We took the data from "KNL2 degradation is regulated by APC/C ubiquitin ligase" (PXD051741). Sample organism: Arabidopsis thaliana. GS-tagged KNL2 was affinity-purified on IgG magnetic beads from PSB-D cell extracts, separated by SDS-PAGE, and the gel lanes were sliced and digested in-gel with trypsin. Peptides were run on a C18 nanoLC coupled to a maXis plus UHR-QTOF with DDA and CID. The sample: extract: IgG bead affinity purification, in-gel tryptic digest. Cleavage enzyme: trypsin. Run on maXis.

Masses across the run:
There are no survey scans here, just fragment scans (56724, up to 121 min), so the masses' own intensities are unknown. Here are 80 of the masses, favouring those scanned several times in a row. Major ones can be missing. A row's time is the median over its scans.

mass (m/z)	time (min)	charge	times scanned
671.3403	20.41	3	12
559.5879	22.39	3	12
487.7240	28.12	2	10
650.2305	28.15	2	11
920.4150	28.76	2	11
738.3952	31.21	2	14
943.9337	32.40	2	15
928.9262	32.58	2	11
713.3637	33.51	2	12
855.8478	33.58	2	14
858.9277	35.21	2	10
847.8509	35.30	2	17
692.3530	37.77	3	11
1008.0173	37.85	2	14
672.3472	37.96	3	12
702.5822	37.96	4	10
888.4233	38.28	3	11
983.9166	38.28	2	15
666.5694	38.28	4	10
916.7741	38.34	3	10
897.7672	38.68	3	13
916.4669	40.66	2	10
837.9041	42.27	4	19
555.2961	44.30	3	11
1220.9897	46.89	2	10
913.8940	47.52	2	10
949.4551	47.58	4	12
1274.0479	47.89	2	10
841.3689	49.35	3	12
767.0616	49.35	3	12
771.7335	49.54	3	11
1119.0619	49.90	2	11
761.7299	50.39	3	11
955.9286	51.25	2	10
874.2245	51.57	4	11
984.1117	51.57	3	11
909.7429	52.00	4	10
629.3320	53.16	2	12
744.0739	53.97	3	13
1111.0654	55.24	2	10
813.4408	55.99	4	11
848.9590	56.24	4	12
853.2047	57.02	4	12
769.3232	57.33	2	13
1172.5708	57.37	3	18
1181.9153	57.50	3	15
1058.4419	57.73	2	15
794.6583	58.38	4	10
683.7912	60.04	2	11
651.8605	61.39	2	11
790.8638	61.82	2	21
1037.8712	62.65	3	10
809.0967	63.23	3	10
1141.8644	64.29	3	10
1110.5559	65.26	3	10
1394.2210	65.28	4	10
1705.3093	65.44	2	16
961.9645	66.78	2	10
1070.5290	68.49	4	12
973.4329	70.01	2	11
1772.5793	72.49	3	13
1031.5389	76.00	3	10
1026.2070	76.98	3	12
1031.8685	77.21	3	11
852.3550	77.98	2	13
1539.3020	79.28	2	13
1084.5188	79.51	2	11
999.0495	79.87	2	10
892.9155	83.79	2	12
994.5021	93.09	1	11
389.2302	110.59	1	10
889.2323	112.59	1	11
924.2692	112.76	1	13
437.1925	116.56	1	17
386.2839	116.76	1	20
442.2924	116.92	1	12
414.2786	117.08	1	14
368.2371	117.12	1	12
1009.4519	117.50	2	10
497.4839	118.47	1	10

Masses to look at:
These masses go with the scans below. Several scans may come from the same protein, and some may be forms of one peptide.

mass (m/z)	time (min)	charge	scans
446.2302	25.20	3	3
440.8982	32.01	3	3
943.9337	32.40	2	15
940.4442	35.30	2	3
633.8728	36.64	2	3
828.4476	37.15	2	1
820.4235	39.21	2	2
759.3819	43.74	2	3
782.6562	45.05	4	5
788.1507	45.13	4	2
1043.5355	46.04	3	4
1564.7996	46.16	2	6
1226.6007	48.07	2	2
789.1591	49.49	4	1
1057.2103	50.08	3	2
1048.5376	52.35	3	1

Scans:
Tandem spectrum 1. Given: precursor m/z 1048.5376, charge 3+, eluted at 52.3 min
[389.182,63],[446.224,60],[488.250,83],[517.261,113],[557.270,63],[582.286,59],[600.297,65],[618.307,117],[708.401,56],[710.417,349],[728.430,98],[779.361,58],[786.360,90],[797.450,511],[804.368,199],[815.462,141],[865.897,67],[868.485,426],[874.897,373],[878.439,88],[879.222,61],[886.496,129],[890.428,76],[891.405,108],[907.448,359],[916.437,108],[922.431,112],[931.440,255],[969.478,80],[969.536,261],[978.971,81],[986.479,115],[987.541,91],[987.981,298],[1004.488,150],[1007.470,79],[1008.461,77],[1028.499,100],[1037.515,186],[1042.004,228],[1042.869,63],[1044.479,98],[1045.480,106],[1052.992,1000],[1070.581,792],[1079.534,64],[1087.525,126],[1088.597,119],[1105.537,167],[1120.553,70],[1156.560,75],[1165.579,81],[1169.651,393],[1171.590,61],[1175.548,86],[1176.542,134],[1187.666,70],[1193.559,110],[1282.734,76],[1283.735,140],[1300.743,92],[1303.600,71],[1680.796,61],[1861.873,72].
Plausible peptides:
- VTSASATGESLTSEQQNGLLVTTASP(ox)HSLLK	20%
- VTSASATGESLTSEQQNGLLVTTASPH(ox)SLLK	10%
- another sequence or form	70%
Localization is not certain.
Annotation for the leading candidate:
710.42  y6
797.45  y7
868.49  y8
969.54  y9
1070.58  y10
1169.65  y11
1282.73  y12
446.22  b5
517.26  b6
618.31  b7
804.37  b9
891.41  b10
1004.49  b11
1105.54  b12
1861.87  b19
600.30  b7-H2O
786.36  b9-H2O
986.48  b11-H2O
1087.53  b12-H2O
1303.60  b14-H2O
1042.87  p-NH3^3

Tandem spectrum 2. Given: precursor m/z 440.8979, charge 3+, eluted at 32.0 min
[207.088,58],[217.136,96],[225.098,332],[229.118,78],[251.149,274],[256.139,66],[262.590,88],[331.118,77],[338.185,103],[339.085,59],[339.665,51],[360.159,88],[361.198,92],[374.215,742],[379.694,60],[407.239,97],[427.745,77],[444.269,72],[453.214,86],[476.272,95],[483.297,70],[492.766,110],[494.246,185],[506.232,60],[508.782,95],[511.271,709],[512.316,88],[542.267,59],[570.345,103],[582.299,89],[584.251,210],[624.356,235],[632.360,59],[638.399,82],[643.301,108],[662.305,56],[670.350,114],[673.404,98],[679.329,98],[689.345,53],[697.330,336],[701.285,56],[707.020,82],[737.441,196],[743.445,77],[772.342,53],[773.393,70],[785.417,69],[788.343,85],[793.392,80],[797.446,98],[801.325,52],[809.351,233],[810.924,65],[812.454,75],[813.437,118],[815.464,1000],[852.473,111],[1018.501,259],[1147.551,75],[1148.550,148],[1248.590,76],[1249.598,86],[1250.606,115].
Plausible peptides:
- SHLMDLLHAQR	99%
Annotation:
374.22  y3
511.27  y4
256.14  y4^2
624.36  y5
737.44  y6
852.47  y7
225.10  b2
338.19  b3
584.25  b5
697.33  b6
1018.50  b9
494.25  y4-NH3
207.09  b2-H2O
679.33  b6-H2O
229.12  int DL
251.15  int HL
360.16  int LMD

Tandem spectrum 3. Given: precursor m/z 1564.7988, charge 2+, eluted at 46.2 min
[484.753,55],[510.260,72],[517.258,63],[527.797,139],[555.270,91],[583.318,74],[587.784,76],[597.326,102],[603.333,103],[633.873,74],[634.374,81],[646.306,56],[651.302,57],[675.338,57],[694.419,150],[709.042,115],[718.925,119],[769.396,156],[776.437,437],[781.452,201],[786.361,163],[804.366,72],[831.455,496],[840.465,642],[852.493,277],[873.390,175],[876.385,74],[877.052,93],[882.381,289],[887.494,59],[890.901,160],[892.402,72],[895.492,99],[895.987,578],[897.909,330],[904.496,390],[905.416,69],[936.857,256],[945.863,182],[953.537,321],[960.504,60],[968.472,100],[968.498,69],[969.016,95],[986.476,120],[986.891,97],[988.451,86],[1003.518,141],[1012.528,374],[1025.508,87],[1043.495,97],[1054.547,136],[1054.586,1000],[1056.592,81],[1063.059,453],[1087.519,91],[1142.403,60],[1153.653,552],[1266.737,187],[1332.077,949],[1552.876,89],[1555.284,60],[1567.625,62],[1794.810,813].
Plausible peptides:
- VTSASATGESLTSEQQN(deam)GLLVTTASPHSLLK	70%
- VTSASATGESLTSEQQ(deam)NGLLVTTASPHSLLK	15%
- VTSASATGESLTSEQ(deam)QNGLLVTTASPHSLLK	10%
Localization is not certain.
Annotation for the leading candidate:
694.42  y6
781.45  y7
852.49  y8
953.54  y9
1054.59  y10
1153.65  y11
1266.74  y12
776.44  y15^2
840.47  y16^2
904.50  y17^2
969.02  y18^2
1012.53  y19^2
1063.06  y20^2
517.26  b6
804.37  b9
831.46  y16-H2O^2
895.49  y17-H2O^2
895.99  y17-NH3^2
960.50  y18-NH3^2
1003.52  y19-H2O^2
1054.55  y20-NH3^2
786.36  b9-H2O
873.39  b10-H2O
986.48  b11-H2O
1087.52  b12-H2O

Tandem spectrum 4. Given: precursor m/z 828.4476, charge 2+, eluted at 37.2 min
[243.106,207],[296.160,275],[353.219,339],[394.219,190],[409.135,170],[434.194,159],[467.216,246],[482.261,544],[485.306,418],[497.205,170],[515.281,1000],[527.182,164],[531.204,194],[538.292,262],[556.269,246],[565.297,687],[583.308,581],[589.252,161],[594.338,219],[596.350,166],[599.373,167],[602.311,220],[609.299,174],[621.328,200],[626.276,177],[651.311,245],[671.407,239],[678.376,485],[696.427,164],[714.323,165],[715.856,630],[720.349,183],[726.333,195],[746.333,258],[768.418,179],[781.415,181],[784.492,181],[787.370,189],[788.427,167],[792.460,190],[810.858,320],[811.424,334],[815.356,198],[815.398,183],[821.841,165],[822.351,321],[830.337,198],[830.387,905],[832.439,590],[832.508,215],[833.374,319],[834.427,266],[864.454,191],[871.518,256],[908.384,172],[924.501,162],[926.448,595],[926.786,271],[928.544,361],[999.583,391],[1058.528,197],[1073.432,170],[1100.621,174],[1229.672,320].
Plausible peptides:
- ALQNETGASISVGAPLK	90%
Annotation:
485.31  y5
671.41  y7
784.49  y8
871.52  y9
999.58  y11
1100.62  y12
1229.67  y13
556.27  b5
296.16  b3-NH3

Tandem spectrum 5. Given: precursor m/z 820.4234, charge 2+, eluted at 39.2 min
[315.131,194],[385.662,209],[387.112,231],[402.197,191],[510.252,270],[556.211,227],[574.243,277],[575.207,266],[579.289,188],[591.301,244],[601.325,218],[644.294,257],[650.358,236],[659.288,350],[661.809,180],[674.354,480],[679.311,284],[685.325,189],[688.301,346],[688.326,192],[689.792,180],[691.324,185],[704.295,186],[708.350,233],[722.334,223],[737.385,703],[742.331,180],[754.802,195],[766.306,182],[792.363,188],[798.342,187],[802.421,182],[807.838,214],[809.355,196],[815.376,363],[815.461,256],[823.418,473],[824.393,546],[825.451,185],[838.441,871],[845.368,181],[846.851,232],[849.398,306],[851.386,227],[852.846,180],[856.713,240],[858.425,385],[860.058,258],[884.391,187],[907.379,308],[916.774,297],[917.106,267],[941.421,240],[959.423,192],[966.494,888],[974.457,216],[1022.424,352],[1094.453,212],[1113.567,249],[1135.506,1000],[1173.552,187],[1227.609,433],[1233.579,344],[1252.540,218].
Plausible peptides:
- VLAENFQTSGAYIAR	90%
Annotation:
650.36  y6
737.39  y7
838.44  y8
966.49  y9
1113.57  y10
1227.61  y11
674.35  b6
802.42  b7
510.25  b5-NH3
315.13  int AEN

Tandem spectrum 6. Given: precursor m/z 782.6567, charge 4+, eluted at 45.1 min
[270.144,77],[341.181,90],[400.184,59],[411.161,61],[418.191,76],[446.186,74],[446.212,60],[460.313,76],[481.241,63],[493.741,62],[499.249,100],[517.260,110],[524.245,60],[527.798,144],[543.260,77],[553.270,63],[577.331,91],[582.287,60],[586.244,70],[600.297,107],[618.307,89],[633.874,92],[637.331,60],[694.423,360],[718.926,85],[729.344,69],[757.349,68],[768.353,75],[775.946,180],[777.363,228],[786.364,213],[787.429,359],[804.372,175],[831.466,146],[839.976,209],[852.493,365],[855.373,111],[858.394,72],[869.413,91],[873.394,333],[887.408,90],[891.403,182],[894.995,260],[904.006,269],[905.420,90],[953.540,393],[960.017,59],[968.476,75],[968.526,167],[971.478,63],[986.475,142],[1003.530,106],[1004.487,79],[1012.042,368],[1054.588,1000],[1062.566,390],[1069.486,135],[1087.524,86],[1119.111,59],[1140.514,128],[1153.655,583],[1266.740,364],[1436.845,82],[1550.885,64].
Plausible peptides:
- VTSASATGESLTSEQQNGLLVTTASPHSLLK	99%
Annotation:
460.31  y4
694.42  y6
852.49  y8
953.54  y9
1054.59  y10
527.80  y10^2
1153.66  y11
577.33  y11^2
1266.74  y12
633.87  y12^2
1436.85  y14
718.93  y14^2
1550.89  y15
775.95  y15^2
839.98  y16^2
904.01  y17^2
968.53  y18^2
1012.04  y19^2
1062.57  y20^2
1119.11  y21^2
517.26  b6
618.31  b7
804.37  b9
891.40  b10
1004.49  b11
831.47  y16-NH3^2
895.00  y17-H2O^2
960.02  y18-NH3^2
1003.53  y19-NH3^2
270.14  b3-H2O
341.18  b4-H2O
499.25  b6-H2O
600.30  b7-H2O
786.36  b9-H2O
873.39  b10-H2O
986.48  b11-H2O
1087.52  b12-H2O
446.19  int TSEQ

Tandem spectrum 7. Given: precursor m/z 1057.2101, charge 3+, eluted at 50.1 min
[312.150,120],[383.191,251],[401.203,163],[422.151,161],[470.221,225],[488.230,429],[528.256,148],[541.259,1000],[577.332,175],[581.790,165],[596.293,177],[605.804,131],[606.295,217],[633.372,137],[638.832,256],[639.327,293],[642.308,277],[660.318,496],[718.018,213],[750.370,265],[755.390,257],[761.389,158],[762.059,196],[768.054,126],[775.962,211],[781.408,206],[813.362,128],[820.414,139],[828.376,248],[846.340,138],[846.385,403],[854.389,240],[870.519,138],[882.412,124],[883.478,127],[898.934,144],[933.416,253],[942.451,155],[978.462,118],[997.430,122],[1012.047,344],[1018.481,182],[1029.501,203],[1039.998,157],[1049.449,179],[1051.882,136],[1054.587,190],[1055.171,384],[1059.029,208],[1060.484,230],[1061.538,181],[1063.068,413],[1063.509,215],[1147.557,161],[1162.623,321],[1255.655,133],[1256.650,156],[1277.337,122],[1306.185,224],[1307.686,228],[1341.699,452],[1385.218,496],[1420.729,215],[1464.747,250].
Plausible peptides:
- (ac)-VTSASATGESLTSEQQNGLLVTTASPHSLLK	40%
- another sequence or form	60%
Annotation:
1054.59  y10
577.33  y11^2
1012.05  y19^2
1162.62  y22^2
1255.66  y24^2
1306.19  y25^2
1341.70  y26^2
1385.22  y27^2
1420.73  y28^2
401.20  b4
488.23  b5
660.32  b7
846.39  b9
933.42  b10
1147.56  b12
383.19  b4-H2O
470.22  b5-H2O
541.26  b6-H2O
642.31  b7-H2O
828.38  b9-H2O

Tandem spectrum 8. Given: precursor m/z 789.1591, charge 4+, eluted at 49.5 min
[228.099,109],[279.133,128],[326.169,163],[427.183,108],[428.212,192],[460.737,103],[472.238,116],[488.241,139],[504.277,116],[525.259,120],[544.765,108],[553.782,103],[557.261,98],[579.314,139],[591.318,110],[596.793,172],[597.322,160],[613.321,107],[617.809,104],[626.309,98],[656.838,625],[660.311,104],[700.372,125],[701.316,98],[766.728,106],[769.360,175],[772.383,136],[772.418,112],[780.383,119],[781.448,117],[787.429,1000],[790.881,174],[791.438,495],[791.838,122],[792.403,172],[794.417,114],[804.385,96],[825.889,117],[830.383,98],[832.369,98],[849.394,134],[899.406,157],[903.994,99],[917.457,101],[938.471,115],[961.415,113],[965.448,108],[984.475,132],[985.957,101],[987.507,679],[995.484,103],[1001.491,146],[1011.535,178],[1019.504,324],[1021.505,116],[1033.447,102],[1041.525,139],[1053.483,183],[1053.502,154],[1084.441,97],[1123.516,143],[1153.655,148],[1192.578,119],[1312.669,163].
Plausible peptides:
- (+26)-VTSASATGESLTSEQQNGLLVTTASPHSLLK	30%
- another sequence or form	70%
Annotation:
781.45  y7
1153.66  y11
903.99  y17^2
472.24  b5
830.38  b9
525.26  b6-H2O
626.31  b7-H2O
899.41  b10-H2O

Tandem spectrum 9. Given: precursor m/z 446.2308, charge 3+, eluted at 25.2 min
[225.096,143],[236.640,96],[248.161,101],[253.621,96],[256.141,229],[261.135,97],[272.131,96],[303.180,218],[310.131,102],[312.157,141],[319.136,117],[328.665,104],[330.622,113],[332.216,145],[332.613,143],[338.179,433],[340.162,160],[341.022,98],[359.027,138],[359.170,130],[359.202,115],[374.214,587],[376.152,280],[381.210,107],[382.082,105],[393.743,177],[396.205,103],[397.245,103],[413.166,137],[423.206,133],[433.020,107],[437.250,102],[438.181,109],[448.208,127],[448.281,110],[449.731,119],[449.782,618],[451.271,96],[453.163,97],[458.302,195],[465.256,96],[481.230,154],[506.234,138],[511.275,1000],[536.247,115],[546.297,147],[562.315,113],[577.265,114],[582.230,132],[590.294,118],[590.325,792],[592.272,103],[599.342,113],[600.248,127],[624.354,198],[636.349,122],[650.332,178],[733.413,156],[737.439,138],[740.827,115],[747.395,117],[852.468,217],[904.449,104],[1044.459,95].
Compared with scan 2, this peptide measures about 16.00 Da heavier. Shared peaks include that scan's b2, b3, y3, y4, y4^2, y5, y6 and y7. Shifted by that mass: scan 2's b5 to 600.25.
Plausible peptides:
- SHLM(ox)DLLHAQR	99%
Annotation:
303.18  y2
374.21  y3
511.28  y4
256.14  y4^2
624.35  y5
737.44  y6
852.47  y7
225.10  b2
338.18  b3
600.25  b5
536.25  b5-CH4SO
582.23  b5-H2O
376.15  int LM(ox)D

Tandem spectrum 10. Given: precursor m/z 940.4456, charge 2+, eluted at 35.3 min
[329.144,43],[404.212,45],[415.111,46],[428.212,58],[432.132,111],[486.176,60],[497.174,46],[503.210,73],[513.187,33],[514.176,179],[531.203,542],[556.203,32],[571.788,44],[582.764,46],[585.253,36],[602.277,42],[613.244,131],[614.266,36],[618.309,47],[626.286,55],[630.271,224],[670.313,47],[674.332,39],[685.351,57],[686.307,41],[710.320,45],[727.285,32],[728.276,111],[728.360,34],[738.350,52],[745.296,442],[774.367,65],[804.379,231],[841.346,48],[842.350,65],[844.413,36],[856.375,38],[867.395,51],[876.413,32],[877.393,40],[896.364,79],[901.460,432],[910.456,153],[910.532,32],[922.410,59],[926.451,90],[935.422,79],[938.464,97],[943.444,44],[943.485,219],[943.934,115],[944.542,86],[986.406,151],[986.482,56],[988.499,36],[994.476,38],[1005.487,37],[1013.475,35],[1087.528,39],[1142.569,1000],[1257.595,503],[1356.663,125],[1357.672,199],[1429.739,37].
Plausible peptides:
- VTSASATGESLTSEQQNGL	60%
- another sequence or form	40%
Annotation:
876.41  y8
618.31  b7
804.38  b9
670.31  y6-H2O
428.21  b5-H2O
986.48  b11-H2O
1087.53  b12-H2O

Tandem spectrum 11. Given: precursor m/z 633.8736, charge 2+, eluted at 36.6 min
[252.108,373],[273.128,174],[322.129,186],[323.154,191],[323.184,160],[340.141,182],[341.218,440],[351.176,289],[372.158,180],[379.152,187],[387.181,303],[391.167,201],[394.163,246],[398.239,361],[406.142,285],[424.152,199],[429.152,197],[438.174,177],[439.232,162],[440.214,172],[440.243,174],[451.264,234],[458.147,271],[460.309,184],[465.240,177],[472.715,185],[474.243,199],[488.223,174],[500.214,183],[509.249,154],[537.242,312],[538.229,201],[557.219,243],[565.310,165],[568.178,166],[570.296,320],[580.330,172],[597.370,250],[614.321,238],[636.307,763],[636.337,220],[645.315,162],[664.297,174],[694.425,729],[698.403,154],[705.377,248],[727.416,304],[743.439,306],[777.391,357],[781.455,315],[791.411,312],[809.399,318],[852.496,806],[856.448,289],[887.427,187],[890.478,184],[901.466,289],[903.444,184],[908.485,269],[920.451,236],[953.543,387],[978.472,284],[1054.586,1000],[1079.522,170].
Against scan 6, this peptide measures about 1860.87 Da lighter. Shared peaks include that scan's y4, y6, y8, y9 and y10.
Plausible peptides:
- LVTTASPHSLLK	99%
Annotation:
460.31  y4
597.37  y5
694.43  y6
781.46  y7
852.50  y8
953.54  y9
1054.59  y10
451.26  int HSLL

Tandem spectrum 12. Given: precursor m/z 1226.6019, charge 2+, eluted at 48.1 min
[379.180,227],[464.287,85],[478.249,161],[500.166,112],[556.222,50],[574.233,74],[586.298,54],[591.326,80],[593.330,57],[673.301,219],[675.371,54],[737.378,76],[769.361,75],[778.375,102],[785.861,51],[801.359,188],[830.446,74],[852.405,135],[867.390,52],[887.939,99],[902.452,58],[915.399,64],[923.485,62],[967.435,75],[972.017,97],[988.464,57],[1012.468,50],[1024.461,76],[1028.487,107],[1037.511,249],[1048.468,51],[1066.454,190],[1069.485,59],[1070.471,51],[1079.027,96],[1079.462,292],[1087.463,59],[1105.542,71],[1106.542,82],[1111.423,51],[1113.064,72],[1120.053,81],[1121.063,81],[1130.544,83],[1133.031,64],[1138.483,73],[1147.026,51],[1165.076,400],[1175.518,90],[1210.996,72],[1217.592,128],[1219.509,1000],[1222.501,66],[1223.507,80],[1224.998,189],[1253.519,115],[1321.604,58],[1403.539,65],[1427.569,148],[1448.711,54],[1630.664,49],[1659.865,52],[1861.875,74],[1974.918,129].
Against scan 6, the neutral mass is about 675.41 Da lighter. Shifted by that mass: scan 6's y10 to 379.18 (y4 here), y11 to 478.25 (y5 here), y12 to 591.33 (y6 here).
Plausible peptides:
- VTSASATGESLTSEQQNGLLVTTAS	90%
Annotation:
379.18  y4
478.25  y5
591.33  y6
1448.71  y14
1105.54  b12
1321.60  b14
1861.88  b19
1217.59  p-H2O^2
1106.54  b12 iso1

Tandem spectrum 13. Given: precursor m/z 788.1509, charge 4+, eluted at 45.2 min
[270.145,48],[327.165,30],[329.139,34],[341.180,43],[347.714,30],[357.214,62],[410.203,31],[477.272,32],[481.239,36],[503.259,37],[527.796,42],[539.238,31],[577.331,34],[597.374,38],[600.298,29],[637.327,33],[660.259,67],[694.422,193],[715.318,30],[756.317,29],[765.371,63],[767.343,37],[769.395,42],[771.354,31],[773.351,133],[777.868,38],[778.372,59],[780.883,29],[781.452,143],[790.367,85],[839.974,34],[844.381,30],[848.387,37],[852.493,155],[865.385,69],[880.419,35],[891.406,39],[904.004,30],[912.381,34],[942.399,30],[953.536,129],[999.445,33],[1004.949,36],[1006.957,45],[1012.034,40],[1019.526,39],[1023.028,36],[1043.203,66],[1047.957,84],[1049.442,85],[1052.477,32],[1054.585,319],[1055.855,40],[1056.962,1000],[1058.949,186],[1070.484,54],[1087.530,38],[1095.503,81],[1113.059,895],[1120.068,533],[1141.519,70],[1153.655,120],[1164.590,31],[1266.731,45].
Plausible peptides:
- VTSASATGESLTSEQQNGLLVTTASPHSLLK, carrying a sodium ion in place of a proton (+21.982 Da) at an undetermined site	40%
- another sequence or form	60%
Annotation:
597.37  y5
694.42  y6
347.71  y6^2
781.45  y7
852.49  y8
953.54  y9
477.27  y9^2
1054.59  y10
527.80  y10^2
1153.66  y11
577.33  y11^2
1266.73  y12
839.97  y16^2
904.00  y17^2
1023.03  y19^2
891.41  b10
270.15  b3-H2O
341.18  b4-H2O
600.30  b7-H2O
1087.53  b12-H2O

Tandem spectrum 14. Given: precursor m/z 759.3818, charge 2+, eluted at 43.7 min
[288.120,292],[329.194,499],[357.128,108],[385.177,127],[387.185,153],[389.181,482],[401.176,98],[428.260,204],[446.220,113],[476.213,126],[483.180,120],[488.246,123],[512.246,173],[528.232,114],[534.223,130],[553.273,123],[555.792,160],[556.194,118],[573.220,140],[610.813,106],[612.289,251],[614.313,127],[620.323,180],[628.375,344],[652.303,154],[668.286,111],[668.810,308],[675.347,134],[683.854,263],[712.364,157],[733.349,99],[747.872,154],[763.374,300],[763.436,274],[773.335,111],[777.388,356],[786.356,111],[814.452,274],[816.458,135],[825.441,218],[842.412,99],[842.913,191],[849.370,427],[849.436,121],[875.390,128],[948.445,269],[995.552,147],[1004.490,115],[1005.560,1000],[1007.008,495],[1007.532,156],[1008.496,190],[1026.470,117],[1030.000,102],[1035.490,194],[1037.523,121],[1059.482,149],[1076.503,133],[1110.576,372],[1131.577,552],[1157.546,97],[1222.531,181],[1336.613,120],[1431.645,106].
Plausible peptides:
- SAEVSTEWSIVPGR	90%
Annotation:
329.19  y3
428.26  y4
628.38  y6
814.45  y7
1131.58  y10
288.12  b3
387.19  b4

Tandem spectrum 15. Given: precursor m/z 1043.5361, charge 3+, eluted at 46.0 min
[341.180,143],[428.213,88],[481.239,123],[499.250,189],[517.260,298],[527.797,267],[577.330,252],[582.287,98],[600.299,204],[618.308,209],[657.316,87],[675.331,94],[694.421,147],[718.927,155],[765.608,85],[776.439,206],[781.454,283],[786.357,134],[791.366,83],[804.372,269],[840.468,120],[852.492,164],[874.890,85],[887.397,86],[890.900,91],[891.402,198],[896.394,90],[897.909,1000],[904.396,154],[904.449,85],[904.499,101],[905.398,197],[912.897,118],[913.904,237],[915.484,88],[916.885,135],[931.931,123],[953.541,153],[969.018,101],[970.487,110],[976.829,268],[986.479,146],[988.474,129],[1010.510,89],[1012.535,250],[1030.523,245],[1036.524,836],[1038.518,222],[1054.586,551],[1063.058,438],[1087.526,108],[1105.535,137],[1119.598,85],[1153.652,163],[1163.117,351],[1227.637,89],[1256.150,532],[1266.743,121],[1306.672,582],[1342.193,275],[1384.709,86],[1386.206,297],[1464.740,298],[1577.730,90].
Relative to scan 6, the neutral mass is about 0.99 Da heavier. Shared peaks include that scan's y8, y9, y10, y10^2, y11, y11^2, y12 and y14^2. Shifted by that mass, divided by the ion's charge: that scan's y15^2 to 776.44, y16^2 to 840.47, y17^2 to 904.50, y18^2 to 969.02, y19^2 to 1012.54.
Plausible peptides:
- VTSASATGESLTSEQQN(deam)GLLVTTASPHSLLK	99%
Annotation:
694.42  y6
781.45  y7
852.49  y8
953.54  y9
1054.59  y10
527.80  y10^2
1153.65  y11
577.33  y11^2
1266.74  y12
718.93  y14^2
776.44  y15^2
840.47  y16^2
904.50  y17^2
969.02  y18^2
1012.54  y19^2
1063.06  y20^2
1119.60  y21^2
1163.12  y22^2
1227.64  y23^2
1256.15  y24^2
1306.67  y25^2
1342.19  y26^2
1464.74  y29^2
976.83  y29^3
1010.51  y30^3
517.26  b6
618.31  b7
675.33  b8
804.37  b9
891.40  b10
1105.54  b12
1577.73  b16
341.18  b4-H2O
428.21  b5-H2O
499.25  b6-H2O
600.30  b7-H2O
657.32  b8-H2O
786.36  b9-H2O
986.48  b11-H2O
1087.53  b12-H2O

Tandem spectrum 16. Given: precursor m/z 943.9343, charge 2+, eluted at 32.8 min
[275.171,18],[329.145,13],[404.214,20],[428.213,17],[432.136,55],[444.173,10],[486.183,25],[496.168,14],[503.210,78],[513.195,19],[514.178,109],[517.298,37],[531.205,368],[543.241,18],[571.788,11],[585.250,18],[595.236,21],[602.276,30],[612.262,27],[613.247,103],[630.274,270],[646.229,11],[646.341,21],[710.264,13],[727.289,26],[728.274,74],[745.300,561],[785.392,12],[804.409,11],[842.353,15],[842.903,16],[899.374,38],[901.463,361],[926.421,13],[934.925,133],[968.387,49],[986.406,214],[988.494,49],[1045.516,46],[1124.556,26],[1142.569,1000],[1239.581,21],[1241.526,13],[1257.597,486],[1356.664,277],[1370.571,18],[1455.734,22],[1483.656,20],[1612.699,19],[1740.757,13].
Plausible peptides:
- SDDNVVDPM(ox)NYSGTKVK picked at isotope +2	80%
- another sequence or form	20%
Annotation:
432.14  b4
531.21  b5
630.27  b6
745.30  b7
842.35  b8
513.20  b5-H2O
514.18  b5-NH3
612.26  b6-H2O
613.25  b6-NH3
727.29  b7-H2O
728.27  b7-NH3
503.21  a5
602.28  a6
329.15  int DNV
428.21  int DNVV
444.17  int DDNV

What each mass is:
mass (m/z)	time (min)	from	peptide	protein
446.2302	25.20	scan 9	SHLM(ox)DLLHAQR	RH37 (or a close relative)
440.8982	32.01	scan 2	SHLMDLLHAQR	RH37 (or a close relative)
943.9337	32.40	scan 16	SDDNVVDPM(ox)NYSGTKVK picked at isotope +2 (uncertain)	KNL2, if the peptide is right
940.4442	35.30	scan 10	VTSASATGESLTSEQQNGL (uncertain)	KNL2, if the peptide is right
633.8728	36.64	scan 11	LVTTASPHSLLK	KNL2
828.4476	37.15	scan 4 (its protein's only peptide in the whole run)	ALQNETGASISVGAPLK	Putative RNA-binding protein (Q9ZQ53) (rests on one peptide)
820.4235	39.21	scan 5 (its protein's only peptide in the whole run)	VLAENFQTSGAYIAR	HAG1 (rests on one peptide)
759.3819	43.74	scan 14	SAEVSTEWSIVPGR	TOC75-3
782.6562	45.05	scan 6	VTSASATGESLTSEQQNGLLVTTASPHSLLK	KNL2
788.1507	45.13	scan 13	VTSASATGESLTSEQQNGLLVTTASPHSLLK and a sodium ion in place of a proton (+21.982 Da), position not fixed by the fragments (only a guess)	KNL2, if the peptide is right
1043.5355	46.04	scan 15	VTSASATGESLTSEQQN(deam)GLLVTTASPHSLLK	KNL2
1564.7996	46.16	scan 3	VTSASATGESLTSEQQN(deam)GLLVTTASPHSLLK (site uncertain)	KNL2
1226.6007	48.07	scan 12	VTSASATGESLTSEQQNGLLVTTAS	KNL2
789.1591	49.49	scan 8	(+26)-VTSASATGESLTSEQQNGLLVTTASPHSLLK (only a guess)	KNL2, if the peptide is right
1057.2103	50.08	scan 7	(ac)-VTSASATGESLTSEQQNGLLVTTASPHSLLK (only a guess)	KNL2, if the peptide is right
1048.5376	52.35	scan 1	VTSASATGESLTSEQQNGLLVTTASP(ox)HSLLK (only a guess)	KNL2, if the peptide is right

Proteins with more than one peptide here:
- Scans 3, 6, 11, 12 and 15: 3 peptides of Kinetochore-associated protein KNL-2 homolog (KNL2, F4KCE9). These scans cover residues 302-332 of its 598 residues. Scans 1, 7, 8, 10, 13 and 16 may belong here too.